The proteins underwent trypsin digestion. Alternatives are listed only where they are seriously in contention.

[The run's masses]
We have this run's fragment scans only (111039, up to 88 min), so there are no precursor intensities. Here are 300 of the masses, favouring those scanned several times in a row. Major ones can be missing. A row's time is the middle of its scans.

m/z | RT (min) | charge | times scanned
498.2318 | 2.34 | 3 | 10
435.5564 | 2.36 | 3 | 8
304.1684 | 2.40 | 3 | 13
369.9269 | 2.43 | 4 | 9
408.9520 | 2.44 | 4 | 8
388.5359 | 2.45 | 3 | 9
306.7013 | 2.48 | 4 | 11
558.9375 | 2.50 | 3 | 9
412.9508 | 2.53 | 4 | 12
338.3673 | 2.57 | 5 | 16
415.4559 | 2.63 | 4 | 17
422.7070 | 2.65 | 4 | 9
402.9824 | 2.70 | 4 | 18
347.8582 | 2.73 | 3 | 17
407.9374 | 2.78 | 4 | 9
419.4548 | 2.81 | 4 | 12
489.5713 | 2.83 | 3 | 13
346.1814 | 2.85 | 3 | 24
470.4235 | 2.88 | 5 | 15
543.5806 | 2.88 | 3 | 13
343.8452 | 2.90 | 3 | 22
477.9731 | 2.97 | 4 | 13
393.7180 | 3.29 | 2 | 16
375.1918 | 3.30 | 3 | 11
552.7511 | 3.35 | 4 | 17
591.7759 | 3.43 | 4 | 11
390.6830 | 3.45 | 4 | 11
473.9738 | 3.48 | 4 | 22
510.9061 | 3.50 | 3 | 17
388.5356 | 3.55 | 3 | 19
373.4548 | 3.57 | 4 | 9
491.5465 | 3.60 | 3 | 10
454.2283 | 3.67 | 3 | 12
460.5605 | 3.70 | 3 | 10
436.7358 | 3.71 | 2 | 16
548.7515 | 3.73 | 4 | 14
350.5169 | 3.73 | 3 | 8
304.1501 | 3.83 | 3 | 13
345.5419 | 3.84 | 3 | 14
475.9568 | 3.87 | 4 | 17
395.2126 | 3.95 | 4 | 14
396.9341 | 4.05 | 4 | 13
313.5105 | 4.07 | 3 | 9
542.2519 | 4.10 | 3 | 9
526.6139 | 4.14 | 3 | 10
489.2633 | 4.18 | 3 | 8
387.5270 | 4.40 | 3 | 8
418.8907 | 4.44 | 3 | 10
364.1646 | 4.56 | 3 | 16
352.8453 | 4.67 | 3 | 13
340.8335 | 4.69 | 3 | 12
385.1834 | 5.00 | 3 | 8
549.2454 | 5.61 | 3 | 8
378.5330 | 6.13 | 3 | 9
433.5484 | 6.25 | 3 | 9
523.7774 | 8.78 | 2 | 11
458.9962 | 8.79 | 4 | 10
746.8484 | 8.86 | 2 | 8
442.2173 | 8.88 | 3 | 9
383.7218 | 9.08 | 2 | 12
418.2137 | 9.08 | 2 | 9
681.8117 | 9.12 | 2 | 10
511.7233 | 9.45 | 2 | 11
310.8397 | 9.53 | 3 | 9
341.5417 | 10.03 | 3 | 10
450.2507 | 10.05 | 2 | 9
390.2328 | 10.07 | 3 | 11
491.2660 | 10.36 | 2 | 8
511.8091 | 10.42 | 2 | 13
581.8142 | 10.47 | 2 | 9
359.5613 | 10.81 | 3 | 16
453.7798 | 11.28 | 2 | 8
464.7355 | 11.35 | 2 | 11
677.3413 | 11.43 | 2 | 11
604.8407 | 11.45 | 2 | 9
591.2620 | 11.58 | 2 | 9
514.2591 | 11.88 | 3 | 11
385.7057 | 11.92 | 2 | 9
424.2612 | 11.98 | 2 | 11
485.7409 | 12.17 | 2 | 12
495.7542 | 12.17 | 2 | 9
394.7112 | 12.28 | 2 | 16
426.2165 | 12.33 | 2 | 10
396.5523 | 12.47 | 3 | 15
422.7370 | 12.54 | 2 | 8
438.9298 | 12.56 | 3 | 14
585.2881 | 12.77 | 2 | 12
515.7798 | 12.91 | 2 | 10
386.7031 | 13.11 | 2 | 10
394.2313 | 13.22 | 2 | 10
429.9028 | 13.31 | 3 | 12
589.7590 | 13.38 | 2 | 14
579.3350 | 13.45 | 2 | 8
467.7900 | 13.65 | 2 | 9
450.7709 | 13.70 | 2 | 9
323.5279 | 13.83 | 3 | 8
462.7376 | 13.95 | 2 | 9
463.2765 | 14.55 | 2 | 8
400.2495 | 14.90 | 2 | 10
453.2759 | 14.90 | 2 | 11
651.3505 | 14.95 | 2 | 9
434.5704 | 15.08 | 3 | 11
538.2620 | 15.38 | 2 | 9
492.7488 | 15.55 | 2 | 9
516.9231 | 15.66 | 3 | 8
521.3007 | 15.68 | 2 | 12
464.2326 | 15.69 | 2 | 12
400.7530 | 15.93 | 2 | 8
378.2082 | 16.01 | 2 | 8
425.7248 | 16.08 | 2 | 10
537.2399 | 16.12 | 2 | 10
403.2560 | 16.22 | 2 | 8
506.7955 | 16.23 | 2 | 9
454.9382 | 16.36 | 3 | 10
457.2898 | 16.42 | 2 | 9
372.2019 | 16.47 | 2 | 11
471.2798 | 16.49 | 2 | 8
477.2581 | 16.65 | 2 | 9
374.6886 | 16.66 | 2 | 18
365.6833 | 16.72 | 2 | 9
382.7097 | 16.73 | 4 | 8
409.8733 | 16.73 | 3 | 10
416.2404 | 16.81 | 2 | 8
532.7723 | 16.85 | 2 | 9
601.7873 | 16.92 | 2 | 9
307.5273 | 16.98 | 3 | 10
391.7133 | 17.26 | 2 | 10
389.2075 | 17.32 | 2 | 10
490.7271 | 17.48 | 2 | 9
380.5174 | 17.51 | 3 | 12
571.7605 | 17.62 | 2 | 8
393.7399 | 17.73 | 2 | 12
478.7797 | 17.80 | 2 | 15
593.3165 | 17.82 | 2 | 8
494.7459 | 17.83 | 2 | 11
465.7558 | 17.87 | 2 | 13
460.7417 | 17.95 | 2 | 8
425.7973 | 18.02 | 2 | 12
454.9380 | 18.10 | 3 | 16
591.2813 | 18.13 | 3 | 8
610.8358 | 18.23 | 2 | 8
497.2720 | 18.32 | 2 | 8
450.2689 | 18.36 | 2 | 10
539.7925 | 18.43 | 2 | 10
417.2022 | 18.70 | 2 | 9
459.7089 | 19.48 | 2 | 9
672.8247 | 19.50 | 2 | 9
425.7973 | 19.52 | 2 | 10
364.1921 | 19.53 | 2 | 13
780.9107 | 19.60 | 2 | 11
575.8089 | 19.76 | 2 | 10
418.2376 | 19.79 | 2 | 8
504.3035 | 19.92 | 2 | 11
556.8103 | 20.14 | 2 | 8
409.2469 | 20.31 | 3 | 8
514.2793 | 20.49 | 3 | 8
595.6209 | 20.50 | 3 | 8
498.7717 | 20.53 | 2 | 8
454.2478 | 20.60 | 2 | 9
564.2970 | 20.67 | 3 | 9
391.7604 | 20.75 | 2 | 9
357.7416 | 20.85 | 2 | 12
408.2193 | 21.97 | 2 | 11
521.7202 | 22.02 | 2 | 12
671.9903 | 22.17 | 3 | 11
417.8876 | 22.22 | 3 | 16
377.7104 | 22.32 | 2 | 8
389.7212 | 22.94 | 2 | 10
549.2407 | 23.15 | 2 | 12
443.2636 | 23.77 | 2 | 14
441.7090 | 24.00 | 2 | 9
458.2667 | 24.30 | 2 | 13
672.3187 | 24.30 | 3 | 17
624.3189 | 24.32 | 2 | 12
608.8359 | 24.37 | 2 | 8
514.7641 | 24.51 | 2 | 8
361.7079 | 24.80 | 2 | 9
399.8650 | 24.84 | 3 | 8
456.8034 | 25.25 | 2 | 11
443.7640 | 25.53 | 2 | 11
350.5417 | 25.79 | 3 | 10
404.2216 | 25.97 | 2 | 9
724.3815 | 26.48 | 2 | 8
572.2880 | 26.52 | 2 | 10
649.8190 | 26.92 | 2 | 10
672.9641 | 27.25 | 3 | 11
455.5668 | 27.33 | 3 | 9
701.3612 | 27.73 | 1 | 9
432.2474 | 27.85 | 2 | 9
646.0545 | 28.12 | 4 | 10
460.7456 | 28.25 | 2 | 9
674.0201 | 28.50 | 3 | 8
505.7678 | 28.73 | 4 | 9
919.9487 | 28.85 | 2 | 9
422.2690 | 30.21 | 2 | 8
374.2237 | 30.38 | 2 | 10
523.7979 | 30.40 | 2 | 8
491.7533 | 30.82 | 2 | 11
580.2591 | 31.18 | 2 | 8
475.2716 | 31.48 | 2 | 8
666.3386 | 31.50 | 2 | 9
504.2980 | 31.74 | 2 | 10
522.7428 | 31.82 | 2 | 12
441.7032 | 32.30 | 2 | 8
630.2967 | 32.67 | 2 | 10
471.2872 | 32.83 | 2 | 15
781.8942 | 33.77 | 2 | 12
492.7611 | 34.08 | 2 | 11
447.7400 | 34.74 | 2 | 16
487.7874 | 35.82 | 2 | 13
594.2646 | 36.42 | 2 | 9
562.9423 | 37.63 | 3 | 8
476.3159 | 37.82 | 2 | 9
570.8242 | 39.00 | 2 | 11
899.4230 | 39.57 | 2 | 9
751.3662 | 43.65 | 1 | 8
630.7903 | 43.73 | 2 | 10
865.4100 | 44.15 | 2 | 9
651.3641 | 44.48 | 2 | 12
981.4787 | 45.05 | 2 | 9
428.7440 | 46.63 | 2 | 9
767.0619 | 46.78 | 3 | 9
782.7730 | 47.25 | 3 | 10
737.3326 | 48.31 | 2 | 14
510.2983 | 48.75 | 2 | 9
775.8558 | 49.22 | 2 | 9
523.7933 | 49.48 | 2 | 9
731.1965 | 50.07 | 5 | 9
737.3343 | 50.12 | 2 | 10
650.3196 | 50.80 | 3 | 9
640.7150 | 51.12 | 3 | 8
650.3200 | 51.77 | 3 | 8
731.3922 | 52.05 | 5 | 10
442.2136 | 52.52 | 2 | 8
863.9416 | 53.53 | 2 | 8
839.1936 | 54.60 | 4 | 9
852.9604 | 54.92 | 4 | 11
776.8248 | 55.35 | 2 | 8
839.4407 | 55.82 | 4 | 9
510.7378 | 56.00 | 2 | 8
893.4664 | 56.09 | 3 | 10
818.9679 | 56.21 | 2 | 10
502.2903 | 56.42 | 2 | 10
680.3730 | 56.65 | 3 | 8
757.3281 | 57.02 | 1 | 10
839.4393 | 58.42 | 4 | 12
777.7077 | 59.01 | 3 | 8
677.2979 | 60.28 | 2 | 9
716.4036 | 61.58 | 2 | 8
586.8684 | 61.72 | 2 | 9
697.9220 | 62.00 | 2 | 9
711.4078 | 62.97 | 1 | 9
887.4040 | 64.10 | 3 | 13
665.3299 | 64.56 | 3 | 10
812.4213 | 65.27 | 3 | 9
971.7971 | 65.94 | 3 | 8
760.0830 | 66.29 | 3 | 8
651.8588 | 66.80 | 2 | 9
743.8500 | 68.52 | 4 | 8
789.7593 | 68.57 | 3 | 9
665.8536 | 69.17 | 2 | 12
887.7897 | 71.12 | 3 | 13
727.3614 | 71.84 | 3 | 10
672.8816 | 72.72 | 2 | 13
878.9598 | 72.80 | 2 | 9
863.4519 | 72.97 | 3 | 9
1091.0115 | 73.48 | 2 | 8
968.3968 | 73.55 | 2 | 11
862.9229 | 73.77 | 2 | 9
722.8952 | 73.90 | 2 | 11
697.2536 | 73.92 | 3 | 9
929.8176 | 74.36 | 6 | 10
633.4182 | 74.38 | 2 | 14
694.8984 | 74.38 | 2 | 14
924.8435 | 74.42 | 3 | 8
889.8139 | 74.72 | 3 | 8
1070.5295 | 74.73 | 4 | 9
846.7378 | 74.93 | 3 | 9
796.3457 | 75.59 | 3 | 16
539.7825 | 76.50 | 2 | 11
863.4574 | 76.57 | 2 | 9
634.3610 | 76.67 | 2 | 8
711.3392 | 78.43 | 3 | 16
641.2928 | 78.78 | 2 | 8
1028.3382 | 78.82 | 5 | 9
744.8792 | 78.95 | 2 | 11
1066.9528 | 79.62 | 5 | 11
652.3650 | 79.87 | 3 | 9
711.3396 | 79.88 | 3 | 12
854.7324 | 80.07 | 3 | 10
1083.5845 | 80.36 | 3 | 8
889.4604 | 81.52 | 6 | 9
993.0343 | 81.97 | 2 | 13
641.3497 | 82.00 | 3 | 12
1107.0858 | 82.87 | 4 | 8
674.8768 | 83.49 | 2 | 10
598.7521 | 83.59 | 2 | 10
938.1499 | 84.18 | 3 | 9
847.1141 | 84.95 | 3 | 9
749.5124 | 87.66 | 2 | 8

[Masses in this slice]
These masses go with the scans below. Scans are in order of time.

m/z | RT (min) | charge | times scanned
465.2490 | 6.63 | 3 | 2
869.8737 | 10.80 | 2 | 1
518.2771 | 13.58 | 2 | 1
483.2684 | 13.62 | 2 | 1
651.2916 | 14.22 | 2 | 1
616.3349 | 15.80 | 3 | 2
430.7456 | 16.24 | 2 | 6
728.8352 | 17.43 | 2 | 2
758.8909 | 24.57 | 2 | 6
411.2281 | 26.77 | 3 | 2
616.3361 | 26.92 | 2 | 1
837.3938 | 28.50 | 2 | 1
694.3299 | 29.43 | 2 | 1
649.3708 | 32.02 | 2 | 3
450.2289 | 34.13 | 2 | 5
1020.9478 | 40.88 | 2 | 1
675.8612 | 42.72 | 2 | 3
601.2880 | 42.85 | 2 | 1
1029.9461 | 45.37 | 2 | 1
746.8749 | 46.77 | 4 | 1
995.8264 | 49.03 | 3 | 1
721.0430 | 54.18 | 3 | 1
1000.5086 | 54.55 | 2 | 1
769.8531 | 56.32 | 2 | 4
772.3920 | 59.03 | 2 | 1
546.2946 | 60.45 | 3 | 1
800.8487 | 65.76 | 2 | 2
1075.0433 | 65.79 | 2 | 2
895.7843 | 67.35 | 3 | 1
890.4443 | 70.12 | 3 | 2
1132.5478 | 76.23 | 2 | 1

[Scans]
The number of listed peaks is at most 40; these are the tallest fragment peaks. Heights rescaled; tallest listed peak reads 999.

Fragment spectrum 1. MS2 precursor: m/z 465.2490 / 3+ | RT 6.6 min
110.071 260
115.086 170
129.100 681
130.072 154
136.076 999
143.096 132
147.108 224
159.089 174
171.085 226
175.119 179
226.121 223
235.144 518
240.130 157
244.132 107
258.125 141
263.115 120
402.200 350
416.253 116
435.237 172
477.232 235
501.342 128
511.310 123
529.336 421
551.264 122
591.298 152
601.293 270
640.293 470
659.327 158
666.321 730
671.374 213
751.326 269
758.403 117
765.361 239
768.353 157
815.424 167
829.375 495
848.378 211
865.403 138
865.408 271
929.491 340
Best match: KVTSLPQYSNEK - 90%
Annotation: imm. Y (136.076), y5 (640.293), b5 (529.336), y6-NH3 (751.326), y4 (477.232), y7-NH3 (848.378), y6 (768.353), y7 (865.403), a5 (501.342), b4 (416.253)

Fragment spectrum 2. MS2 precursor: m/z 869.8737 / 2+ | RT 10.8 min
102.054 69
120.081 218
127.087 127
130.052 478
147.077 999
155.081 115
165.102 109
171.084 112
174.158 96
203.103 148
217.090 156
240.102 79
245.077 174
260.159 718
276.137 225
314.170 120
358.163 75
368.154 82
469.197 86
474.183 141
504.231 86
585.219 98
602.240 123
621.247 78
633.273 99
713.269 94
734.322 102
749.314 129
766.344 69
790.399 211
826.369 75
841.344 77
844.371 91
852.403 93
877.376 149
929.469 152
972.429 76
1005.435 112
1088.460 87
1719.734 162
Best match: FQSEEQQQTEDELQ - 99%
Annotation: y1 (147.077), y2 (260.159), y1-NH3 (130.052), b2 (276.137), imm. F (120.081), internal ED (245.077), b7 (877.376), internal QSEE (474.183), b6 (749.314), b8 (1005.435), y6 (734.322), y5 (633.273), y7-H2O (844.371), b9-H2O (1088.460), y4 (504.231), b5 (621.247), y8-H2O (972.429), internal DEL (358.163)

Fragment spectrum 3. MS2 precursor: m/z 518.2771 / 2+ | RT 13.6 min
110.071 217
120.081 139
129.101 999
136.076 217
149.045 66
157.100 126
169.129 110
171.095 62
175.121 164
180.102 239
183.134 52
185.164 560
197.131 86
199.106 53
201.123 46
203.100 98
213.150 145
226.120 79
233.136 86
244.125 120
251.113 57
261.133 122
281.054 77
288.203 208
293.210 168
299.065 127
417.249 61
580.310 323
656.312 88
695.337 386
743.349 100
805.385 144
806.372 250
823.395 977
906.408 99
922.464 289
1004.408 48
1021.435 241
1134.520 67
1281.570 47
Best match: IVQDYELR - 99%
Annotation: y6 (823.395), a2 (185.164), y5 (695.337), y4 (580.310), y7 (922.464), y6-NH3 (806.372), imm. Y (136.076), y2 (288.203), y1 (175.121), y6-H2O (805.385), y3 (417.249)

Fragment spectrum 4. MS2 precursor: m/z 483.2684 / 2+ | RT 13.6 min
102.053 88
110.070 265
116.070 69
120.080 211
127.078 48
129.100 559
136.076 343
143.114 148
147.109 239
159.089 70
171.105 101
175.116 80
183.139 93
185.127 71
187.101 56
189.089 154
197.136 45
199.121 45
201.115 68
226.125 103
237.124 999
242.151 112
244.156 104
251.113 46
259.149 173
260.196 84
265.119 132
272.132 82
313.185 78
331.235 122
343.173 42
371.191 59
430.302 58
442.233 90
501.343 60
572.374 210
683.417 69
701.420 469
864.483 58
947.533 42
Best match: TYEAAVALK - 99%
Annotation: a2 (237.124), y7 (701.420), imm. Y (136.076), y6 (572.374), b2 (265.119), y3 (331.235), internal AAV (242.151), y2 (260.196), internal AAVA (313.185), internal AL (185.127), y7-H2O (683.417), y5 (501.343), internal EAAV (371.191), y4 (430.302), y8 (864.483)

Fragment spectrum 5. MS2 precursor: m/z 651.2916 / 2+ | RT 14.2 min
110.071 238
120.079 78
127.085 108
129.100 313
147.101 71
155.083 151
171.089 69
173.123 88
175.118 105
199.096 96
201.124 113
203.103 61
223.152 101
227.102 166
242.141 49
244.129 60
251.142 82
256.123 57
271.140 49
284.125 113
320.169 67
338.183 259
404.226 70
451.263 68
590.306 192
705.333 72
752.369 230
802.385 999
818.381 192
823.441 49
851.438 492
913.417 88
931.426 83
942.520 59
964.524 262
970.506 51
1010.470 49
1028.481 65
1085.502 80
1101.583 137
Best match: ESGPEPDWSAAR - 99%
Annotation: y7 (802.385), y5 (590.306), internal GPE (284.125), y1 (175.118), y8-H2O (913.417), y8 (931.426), y10 (1085.502), y6 (705.333), y4 (404.226), y9 (1028.481), y9-H2O (1010.470)
Probably mixed in: SIHIVGSYVGNR [z=2] - b2 (201.124), b3 (338.183), y7 (752.369), y8 (851.438), y9 (964.524), y10 (1101.583)

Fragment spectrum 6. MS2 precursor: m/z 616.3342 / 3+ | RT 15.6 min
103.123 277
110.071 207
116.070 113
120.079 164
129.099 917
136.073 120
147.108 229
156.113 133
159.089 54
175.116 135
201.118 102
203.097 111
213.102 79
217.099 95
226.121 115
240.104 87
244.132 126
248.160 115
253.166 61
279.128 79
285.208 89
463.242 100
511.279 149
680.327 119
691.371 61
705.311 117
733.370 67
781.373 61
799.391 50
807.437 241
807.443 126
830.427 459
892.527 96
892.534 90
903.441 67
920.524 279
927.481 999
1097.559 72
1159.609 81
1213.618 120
Best match: KLEHELGIPPQEVETK - 90%
Annotation: y8 (927.481), y7 (830.427), b8 (920.524), b7 (807.437), imm. H (110.071), internal PPQEVE (680.327), y2 (248.160), y2-NH3^2+ (116.070), a8 (892.527), y6 (733.370)

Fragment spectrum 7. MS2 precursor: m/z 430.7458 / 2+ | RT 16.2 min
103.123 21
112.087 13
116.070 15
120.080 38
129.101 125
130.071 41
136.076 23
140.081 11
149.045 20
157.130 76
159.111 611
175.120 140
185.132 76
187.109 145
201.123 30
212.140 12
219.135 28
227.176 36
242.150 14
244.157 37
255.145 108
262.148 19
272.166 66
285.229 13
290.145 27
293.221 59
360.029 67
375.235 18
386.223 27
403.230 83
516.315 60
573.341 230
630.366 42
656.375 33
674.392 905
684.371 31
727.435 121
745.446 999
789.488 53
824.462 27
Best match: SVTGLIDR - 99%
Annotation: y6 (674.392), a2 (159.111), y5 (573.341), b2 (187.109), y1 (175.120), y3 (403.230), y4 (516.315), internal LI (227.176), y6-H2O (656.375), internal VT (201.123), y2 (290.145), imm. R-NH3 (112.087)

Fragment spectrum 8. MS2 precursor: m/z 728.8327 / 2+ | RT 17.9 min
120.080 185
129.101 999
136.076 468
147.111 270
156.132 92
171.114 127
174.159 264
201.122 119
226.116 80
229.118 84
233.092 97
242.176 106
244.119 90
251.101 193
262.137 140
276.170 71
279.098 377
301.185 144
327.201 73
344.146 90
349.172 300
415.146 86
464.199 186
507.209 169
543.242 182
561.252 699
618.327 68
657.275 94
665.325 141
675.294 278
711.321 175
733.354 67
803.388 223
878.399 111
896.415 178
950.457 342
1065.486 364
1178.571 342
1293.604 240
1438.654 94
Best match: YDLDFKNPN[Deamidated]SDK - 99%
Annotation: y1-H2O (129.101), y5 (561.252), imm. Y (136.076), b2 (279.098), y9 (1065.486), y10 (1178.571), y8 (950.457), y3 (349.172), y6 (675.294), y1 (147.111), y11 (1293.604), y7 (803.388), a2 (251.101), y4 (464.199), imm. F (120.080), y5-H2O (543.242), b7 (896.415), b4 (507.209), y2 (262.137), internal DL-CO (201.122), b7-H2O (878.399), internal DLD (344.146), internal PN[Deamidated]SD (415.146), internal DL (229.118), internal FK (276.170)

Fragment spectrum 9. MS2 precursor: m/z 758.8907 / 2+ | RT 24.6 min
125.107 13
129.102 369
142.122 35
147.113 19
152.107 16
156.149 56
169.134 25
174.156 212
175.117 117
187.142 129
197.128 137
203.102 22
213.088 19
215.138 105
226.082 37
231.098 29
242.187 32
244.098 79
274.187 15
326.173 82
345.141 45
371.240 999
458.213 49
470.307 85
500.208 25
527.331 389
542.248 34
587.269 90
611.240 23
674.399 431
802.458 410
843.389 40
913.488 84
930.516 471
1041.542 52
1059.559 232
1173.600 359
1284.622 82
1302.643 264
Best match: LTENEQQFGVPVR - 99%
Annotation: y3 (371.240), y8 (930.516), y6 (674.399), y7 (802.458), y5 (527.331), y10 (1173.600), y11 (1302.643), y9 (1059.559), b2-H2O (197.128), a2 (187.142), y1 (175.117), b2 (215.138), b5 (587.269), y4 (470.307), y8-NH3 (913.488), y11-H2O (1284.622), b3-H2O (326.173), y9-H2O (1041.542), internal TEN (345.141), b7 (843.389), internal TE (231.098), internal NEQQ (500.208), internal TE-CO (203.102), internal TE-H2O (213.088), y2 (274.187)

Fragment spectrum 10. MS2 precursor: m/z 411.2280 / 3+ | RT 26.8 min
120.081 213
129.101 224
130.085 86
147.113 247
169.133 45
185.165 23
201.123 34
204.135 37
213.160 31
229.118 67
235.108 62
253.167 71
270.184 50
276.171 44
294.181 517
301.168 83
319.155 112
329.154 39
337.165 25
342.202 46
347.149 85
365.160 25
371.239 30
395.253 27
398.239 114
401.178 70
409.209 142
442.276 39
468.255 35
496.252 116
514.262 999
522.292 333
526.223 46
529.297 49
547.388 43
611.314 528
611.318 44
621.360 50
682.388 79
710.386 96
Best match: IREDPVLDFK - 99%
Annotation: b4 (514.262), b5 (611.314), y2 (294.181), y4 (522.292), y1 (147.113), y1-H2O (129.101), imm. F (120.081), y3 (409.209), b4-H2O (496.252), b6 (710.386), y1-NH3 (130.085), a6 (682.388), b2-NH3 (253.167), internal RED (401.178), internal LD (229.118), y5 (621.360), y2-H2O (276.171), internal LD-CO (201.123), internal VL (213.160), a3 (371.239), internal VL-CO (185.165)

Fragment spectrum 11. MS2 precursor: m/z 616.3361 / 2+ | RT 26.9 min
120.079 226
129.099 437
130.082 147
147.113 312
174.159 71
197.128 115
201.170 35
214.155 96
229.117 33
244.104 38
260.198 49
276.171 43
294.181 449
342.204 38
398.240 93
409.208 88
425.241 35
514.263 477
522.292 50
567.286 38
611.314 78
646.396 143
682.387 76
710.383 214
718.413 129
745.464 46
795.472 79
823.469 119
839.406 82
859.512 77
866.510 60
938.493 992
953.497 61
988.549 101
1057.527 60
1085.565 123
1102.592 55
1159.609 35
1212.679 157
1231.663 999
Same neutral mass as scan 10, at another charge and at about the same time. Recurring here: that scan's b4, b5, b6, y1, y2, y3 and y4.
Best match: IREDPVLDFK - 99%
Annotation: precursor (1231.663), b8 (938.493), b4 (514.263), y2 (294.181), y1 (147.113), imm. F (120.079), b6 (710.383), y6 (718.413), b9 (1085.565), b7 (823.469), internal PV (197.128), y3 (409.208), a7 (795.472), b5 (611.314), a6 (682.387), y4 (522.292), y2-H2O (276.171), internal DPVL (425.241), internal LD (229.117)

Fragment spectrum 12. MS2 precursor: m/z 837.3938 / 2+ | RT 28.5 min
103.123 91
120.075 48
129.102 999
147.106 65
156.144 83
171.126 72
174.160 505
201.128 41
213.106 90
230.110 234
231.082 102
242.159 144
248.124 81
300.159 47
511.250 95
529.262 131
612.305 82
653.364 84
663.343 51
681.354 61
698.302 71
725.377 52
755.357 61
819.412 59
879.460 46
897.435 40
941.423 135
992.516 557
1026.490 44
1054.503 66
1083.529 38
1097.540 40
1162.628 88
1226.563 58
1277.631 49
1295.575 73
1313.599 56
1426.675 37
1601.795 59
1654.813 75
Best match: DDVKAPEGELGDSLQT - 90%
Annotation: y2-H2O (230.110), b9 (941.423), b5 (529.262), b5-H2O (511.250), y2 (248.124), b13-H2O (1295.575), b10 (1054.503), b7 (755.357), b12 (1226.563), b13 (1313.599), b14 (1426.675)

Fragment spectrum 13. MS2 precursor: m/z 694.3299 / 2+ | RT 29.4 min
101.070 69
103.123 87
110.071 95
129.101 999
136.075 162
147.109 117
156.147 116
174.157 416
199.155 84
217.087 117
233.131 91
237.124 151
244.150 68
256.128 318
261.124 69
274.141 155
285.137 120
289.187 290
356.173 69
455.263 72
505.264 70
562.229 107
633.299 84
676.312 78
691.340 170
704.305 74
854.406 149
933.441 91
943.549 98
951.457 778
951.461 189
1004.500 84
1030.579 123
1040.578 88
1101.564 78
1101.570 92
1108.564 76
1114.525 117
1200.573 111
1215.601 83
Best match: TATYPYWDAATK - 90%
Annotation: y1-H2O (129.101), y8 (951.457), b3-H2O (256.128), y6 (691.340), imm. Y (136.075), b3 (274.141), y7 (854.406), y9 (1114.525), internal PYWD (562.229), y8-H2O (933.441), internal PYWDAA (704.305), y5 (505.264)

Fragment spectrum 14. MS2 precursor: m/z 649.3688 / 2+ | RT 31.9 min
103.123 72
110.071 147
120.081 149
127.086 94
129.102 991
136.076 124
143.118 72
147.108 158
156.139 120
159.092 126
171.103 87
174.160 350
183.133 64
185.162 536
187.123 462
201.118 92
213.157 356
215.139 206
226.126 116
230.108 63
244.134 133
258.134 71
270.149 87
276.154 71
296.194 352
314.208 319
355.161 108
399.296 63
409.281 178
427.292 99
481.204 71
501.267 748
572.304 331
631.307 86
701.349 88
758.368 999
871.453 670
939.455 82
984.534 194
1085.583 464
Best match: IVTLIGEAPQEK - 99%
Annotation: y7 (758.368), y1-H2O (129.102), y4 (501.267), y8 (871.453), y10 (1085.583), b2 (213.157), b3-H2O (296.194), y5 (572.304), b3 (314.208), internal TL (215.139), y9 (984.534), b4-H2O (409.281), internal PQE (355.161), b4 (427.292), y6 (701.349), y2 (276.154), a4 (399.296)

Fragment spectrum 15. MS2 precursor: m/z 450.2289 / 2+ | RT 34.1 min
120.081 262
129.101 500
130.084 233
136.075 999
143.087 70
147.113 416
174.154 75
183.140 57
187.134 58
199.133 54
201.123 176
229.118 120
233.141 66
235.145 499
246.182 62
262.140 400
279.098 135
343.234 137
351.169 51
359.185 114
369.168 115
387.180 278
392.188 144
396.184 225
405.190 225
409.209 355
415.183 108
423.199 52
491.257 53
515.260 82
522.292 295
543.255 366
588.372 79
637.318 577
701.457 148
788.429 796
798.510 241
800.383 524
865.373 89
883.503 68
Best match: VYDLFDK - 99%
Annotation: imm. Y (136.075), y5 (637.318), y6 (800.383), y1-H2O (129.101), a2 (235.145), y1 (147.113), y2 (262.140), y3 (409.209), y4 (522.292), imm. F (120.081), internal DL-CO (201.123), internal YD (279.098), internal DL (229.118)

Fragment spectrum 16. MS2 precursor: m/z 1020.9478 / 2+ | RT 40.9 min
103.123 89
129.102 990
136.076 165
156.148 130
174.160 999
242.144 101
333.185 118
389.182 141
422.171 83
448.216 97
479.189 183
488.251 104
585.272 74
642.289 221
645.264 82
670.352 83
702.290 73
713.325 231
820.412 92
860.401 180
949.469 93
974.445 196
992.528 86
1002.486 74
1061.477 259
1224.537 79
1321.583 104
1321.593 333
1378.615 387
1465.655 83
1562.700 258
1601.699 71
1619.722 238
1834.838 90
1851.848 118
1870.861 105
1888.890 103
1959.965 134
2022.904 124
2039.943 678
Best match: [Gln->pyro-Glu]-QFYGPSGPYSNFAGHDASR - 99%
Annotation: y13 (1378.615), y12 (1321.593), y10 (1061.477), y15 (1562.700), y16 (1619.722), y7 (713.325), y6 (642.289), y9 (974.445), b4 (479.189), y8 (860.401), imm. Y (136.076), y3 (333.185), y4 (448.216), b3 (422.171), y14 (1465.655), b6-H2O (645.264), y11 (1224.537), y5 (585.272), b7-H2O (702.290), y16-H2O (1601.699)

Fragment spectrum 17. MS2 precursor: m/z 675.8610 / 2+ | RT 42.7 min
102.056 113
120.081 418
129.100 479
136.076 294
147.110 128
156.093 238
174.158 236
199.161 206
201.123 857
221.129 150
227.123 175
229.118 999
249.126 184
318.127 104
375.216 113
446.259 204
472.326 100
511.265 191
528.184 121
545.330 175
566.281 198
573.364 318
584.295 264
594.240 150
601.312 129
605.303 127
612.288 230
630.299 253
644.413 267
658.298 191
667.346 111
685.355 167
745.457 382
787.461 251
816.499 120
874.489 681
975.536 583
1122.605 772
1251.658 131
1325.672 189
Best match: VEFTSIEVAVEK - 99%
Annotation: b2 (229.118), a2 (201.123), y10 (1122.605), y8 (874.489), y9 (975.536), imm. F (120.081), y7 (787.461), y4 (446.259), internal FT (249.126), y5 (545.330), internal FT-CO (221.129), y11 (1251.658), imm. E (102.056), precursor-NH3^2+ (667.346)

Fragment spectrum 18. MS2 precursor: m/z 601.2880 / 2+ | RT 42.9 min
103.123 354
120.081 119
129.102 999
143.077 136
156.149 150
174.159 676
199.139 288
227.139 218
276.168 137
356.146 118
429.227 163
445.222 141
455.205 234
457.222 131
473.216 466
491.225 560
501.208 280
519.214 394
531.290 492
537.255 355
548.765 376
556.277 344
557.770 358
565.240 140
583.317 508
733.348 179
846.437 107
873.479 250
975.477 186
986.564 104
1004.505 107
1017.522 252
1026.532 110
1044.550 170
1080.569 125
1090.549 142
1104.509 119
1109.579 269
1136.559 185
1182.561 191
Best match: PEEILNDDTR - 85%; or something else - 15%
Annotation: y8 (975.477), y6 (733.348), y2 (276.168), y9 (1104.509), b3 (356.146), y7 (846.437)

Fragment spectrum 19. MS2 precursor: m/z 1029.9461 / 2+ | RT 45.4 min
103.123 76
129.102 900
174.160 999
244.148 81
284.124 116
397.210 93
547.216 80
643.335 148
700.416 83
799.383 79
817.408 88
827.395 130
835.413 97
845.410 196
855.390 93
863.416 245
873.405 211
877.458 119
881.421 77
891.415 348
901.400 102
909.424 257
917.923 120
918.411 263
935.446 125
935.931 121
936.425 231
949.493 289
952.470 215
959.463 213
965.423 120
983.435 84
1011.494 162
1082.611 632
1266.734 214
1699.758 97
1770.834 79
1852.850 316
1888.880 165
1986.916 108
Best match: no peptide assigned

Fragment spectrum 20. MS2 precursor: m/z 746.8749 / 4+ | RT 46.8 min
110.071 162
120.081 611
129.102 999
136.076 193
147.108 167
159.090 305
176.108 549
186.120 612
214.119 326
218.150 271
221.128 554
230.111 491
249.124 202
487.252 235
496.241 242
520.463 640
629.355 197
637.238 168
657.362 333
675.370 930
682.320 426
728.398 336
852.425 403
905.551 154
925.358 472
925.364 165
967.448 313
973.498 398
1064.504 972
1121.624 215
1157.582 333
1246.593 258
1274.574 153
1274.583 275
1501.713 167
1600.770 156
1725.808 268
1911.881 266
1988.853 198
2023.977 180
Best match: IEADFIGHNNYINVVQPSPDGSLAASAGK - 60%; or something else - 40%
Annotation: y1-H2O (129.102), imm. F (120.081), y11 (973.498), y13 (1157.582), b11 (1274.583), a11 (1246.593), y11^2+ (487.252), imm. Y (136.076), b13 (1501.713), imm. H (110.071), b14 (1600.770)

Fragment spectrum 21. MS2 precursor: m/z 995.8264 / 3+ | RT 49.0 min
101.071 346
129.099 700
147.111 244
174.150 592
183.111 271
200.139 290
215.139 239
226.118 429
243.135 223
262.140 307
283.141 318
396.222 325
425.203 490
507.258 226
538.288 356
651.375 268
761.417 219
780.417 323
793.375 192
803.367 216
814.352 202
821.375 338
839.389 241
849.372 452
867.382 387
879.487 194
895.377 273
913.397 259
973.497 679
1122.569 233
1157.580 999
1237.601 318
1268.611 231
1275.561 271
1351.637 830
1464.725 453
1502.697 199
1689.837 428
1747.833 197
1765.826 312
Best match: IEADFIGHN[Deamidated]NYINVVQPSPDGSLAASAGK - 45%; or IEADFIGHNN[Deamidated]YINVVQPSPDGSLAASAGK - 35%; or something else - 20%
Annotation (first sequence): y13 (1157.580), y11 (973.497), imm. Q (101.071), b11 (1275.561), y1 (147.111), a2 (215.139), y14-NH3 (1268.611), b2 (243.135), y9 (761.417), b13 (1502.697)

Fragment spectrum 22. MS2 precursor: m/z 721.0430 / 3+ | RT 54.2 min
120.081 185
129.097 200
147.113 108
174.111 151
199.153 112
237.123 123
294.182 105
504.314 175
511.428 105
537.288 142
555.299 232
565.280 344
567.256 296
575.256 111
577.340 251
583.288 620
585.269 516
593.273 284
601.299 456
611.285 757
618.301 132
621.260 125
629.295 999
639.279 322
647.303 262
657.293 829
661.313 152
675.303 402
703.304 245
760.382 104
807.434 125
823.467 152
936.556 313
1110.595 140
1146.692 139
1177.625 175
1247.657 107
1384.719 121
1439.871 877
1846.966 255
Best match: NSLSYLVHHGMVFVPLGYK - 90%
Annotation: y16 (1846.966), y5 (577.340), imm. F (120.081), b6-NH3 (661.313), y7 (823.467), y10 (1110.595), y12 (1384.719), y1 (147.113), y11 (1247.657), b7-NH3 (760.382)

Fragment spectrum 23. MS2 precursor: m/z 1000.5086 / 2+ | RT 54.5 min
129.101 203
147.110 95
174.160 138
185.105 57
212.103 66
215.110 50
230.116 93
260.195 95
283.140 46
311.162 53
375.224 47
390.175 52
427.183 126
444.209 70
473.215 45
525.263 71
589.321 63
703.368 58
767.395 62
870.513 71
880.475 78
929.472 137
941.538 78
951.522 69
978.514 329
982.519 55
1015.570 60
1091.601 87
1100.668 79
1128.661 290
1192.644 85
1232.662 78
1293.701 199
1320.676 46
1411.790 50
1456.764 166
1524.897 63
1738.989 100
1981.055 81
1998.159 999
Best match: QTVDVYTTLPYETVLEK isolated at M+1 - 90%
Annotation: y8 (978.514), y1-H2O (129.101), y11 (1293.701), y12 (1456.764), b4-NH3 (427.183), y1 (147.110), b2 (230.116), y9 (1091.601), y10 (1192.644), b5-H2O (525.263), b4 (444.209), b2-H2O (212.103), internal PYETVL (703.368)

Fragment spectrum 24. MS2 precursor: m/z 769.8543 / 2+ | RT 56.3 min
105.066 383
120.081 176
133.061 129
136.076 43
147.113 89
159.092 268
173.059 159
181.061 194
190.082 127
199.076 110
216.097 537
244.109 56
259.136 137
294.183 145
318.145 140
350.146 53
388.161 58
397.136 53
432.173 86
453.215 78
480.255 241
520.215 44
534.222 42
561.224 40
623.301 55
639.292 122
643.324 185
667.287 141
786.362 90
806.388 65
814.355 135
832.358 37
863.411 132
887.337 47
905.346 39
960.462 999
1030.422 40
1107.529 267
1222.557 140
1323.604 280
Best match: SQTDFPGYYWFK - 99%
Annotation: y7 (960.462), b2 (216.097), y10 (1323.604), imm. W (159.092), y8 (1107.529), y4 (643.324), imm. F (120.081), y2 (294.183), internal PGYYW (667.287), y9 (1222.557), internal PGY (318.145), internal PGYYWF (814.355), y6 (863.411), y1 (147.113), b4 (432.173), y5 (806.388), imm. Y (136.076)

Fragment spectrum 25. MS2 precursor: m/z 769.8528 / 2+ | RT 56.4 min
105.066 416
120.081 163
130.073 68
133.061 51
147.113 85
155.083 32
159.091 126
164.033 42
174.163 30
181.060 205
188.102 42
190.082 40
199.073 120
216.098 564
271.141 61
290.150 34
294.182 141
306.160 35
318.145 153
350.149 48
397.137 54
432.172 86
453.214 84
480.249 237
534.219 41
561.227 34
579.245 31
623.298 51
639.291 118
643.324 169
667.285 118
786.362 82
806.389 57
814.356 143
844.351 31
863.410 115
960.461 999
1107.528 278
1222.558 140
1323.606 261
The same precursor as scan 24 and at about the same time. Shared peaks include scan 24's y2, y4, y5, y6, y7, y8, y9 and y10.
Best match: SQTDFPGYYWFK - 99%
Annotation: y7 (960.461), b2 (216.098), y8 (1107.528), y10 (1323.606), y4 (643.324), imm. F (120.081), internal PGY (318.145), internal PGYYWF (814.356), y2 (294.182), y9 (1222.558), imm. W (159.091), b2-NH3 (199.073), internal PGYYW (667.285), y6 (863.410), b4 (432.172), y1 (147.113), y5 (806.389), internal YW (350.149), a2 (188.102), b5-H2O (561.227), internal PG (155.083), b5 (579.245)

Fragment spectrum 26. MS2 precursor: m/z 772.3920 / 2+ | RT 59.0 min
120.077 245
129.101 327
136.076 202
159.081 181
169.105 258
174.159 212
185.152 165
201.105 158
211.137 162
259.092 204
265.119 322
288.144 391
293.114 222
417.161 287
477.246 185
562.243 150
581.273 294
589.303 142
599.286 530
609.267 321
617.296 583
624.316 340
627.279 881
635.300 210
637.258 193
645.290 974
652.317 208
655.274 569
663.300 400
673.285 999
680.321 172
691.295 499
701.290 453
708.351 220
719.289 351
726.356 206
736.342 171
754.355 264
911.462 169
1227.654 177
Best match: EYLNLPEHIFPAT - 30%; or something else - 70%
Annotation: a2 (265.119), b2 (293.114), imm. Y (136.076), y8 (911.462)

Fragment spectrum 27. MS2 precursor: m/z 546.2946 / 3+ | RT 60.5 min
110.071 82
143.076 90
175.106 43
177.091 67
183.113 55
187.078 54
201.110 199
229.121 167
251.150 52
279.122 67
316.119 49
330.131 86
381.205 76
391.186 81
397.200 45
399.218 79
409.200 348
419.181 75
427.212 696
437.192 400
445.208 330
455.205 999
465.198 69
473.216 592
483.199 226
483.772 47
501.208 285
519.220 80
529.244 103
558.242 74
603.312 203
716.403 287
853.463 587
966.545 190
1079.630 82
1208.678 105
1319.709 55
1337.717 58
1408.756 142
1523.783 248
Best match: IDAEELIHLINSNR - 99%
Annotation: y4-NH3 (473.216), y7 (853.463), y6 (716.403), y13 (1523.783), y5 (603.312), y8 (966.545), b2 (229.121), y12 (1408.756), y10 (1208.678), internal AEE (330.131), imm. H (110.071), y9 (1079.630), b5 (558.242), y11 (1337.717), y11-H2O (1319.709), y8^2+ (483.772)

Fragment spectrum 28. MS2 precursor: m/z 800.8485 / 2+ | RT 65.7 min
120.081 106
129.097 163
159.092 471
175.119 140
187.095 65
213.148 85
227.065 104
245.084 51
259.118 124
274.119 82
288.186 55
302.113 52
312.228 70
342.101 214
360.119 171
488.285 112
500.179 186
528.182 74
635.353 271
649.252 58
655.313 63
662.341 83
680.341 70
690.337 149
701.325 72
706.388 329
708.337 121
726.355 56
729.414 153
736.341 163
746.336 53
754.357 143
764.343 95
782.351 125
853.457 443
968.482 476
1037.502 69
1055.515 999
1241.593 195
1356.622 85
Best match: EDDWSDFAFEAIR - 99%
Annotation: y9 (1055.515), y8 (968.482), imm. W (159.092), y7 (853.457), y6 (706.388), y5 (635.353), y10 (1241.593), y1 (175.119), y4 (488.285), imm. F (120.081), b2-H2O (227.065), y11 (1356.622), internal WS (274.119), y9-H2O (1037.502), internal DW (302.113)

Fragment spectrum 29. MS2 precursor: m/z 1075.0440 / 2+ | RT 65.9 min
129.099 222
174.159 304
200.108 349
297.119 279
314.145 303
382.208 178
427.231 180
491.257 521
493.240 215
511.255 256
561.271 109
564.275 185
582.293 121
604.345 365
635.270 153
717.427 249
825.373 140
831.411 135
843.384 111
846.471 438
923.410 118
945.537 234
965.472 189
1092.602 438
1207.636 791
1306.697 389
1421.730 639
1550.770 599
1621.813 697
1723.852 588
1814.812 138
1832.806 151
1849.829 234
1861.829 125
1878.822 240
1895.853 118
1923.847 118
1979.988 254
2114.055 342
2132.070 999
Best match: QANLTAEDVDFVEIIGGTTR - 99%
Annotation: y11 (1207.636), y15 (1621.813), y13 (1421.730), y14 (1550.770), y5 (491.257), y8 (846.471), y10 (1092.602), y12 (1306.697), y6 (604.345), b3 (314.145), b3-NH3 (297.119), b5-NH3 (511.255), y7 (717.427), y9 (945.537), b4 (427.231), b8-H2O (825.373), b6-NH3 (582.293), b8 (843.384)

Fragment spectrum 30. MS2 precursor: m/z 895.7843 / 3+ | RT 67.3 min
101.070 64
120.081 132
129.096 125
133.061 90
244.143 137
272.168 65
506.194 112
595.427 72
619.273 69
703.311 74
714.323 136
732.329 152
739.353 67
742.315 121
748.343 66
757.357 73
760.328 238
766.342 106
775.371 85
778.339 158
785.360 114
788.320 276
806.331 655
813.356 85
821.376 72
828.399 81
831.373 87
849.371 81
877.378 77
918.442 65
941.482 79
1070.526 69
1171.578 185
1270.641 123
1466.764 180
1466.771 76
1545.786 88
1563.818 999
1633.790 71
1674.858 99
Best match: M[Oxidation]TQELFLDQPPVVTELFNHDAPK - 90%
Annotation: y14 (1563.818), y10 (1171.578), y13 (1466.764), imm. F (120.081), y11 (1270.641), b4 (506.194), b6 (766.342), y15-NH3 (1674.858), y7 (828.399), y8 (941.482), b5 (619.273), y9 (1070.526), imm. Q (101.070)

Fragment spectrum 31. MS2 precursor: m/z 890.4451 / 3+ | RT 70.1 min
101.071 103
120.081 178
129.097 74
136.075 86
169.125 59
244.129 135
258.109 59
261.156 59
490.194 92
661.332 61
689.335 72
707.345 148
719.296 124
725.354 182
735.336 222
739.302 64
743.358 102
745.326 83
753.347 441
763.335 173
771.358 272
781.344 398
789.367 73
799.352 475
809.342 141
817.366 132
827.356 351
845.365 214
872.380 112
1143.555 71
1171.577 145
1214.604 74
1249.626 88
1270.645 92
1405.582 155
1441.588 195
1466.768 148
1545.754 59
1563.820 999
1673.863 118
Relative to scan 30, the neutral mass is about 16.02 Da lighter. The peaks in common include scan 30's y10, y11, y13 and y14.
Best match: MTQELFLDQPPVVTELFNHDAPK - 60%; or something else - 40%
Annotation: y14 (1563.820), imm. F (120.081), y13 (1466.768), y10 (1171.577), y15-H2O (1673.863), imm. Q (101.071), y11 (1270.645), b4 (490.194)

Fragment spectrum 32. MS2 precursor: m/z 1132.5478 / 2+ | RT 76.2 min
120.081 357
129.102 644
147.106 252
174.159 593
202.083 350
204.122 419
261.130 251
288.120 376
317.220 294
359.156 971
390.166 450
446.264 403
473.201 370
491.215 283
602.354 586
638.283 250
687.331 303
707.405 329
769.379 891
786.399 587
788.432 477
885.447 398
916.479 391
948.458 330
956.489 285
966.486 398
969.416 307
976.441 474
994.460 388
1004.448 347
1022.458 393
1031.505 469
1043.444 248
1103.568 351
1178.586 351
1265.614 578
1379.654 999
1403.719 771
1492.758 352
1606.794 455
Best match: TEGAIWNINSFDQWGVELGK - 99%
Annotation: y12 (1379.654), b4 (359.156), y1-H2O (129.102), y6 (602.354), y11 (1265.614), y7 (788.432), y9 (1031.505), y14 (1606.794), y4 (446.264), b8 (885.447), y8 (916.479), b3 (288.120), imm. F (120.081), y13 (1492.758), y10 (1178.586), internal NS (202.083), y3 (317.220)

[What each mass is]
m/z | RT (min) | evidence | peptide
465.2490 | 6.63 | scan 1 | KVTSLPQYSNEK
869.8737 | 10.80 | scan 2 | FQSEEQQQTEDELQ
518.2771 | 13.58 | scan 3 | IVQDYELR
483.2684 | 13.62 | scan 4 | TYEAAVALK
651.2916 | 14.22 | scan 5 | ESGPEPDWSAAR
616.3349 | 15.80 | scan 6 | KLEHELGIPPQEVETK
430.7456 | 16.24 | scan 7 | SVTGLIDR
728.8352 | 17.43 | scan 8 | YDLDFKNPN[Deamidated]SDK
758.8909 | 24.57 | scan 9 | LTENEQQFGVPVR
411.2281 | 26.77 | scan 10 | IREDPVLDFK
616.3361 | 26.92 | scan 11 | IREDPVLDFK
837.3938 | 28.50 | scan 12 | DDVKAPEGELGDSLQT
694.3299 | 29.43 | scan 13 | TATYPYWDAATK
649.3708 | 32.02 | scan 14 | IVTLIGEAPQEK
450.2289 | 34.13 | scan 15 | VYDLFDK
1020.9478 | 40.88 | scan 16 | [Gln->pyro-Glu]-QFYGPSGPYSNFAGHDASR
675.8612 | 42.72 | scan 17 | VEFTSIEVAVEK
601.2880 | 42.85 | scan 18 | PEEILNDDTR
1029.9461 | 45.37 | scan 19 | unknown
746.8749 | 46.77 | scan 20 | IEADFIGHNNYINVVQPSPDGSLAASAGK (uncertain)
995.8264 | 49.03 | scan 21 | IEADFIGHN[Deamidated]NYINVVQPSPDGSLAASAGK (only a guess)
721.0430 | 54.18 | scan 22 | NSLSYLVHHGMVFVPLGYK
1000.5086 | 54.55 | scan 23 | QTVDVYTTLPYETVLEK isolated at M+1
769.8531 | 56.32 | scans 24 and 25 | SQTDFPGYYWFK
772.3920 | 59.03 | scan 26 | EYLNLPEHIFPAT (only a guess)
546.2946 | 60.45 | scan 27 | IDAEELIHLINSNR
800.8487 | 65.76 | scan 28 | EDDWSDFAFEAIR
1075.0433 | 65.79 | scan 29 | QANLTAEDVDFVEIIGGTTR
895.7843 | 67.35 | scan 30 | M[Oxidation]TQELFLDQPPVVTELFNHDAPK
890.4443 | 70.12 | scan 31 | MTQELFLDQPPVVTELFNHDAPK (uncertain)
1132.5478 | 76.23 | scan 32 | TEGAIWNINSFDQWGVELGK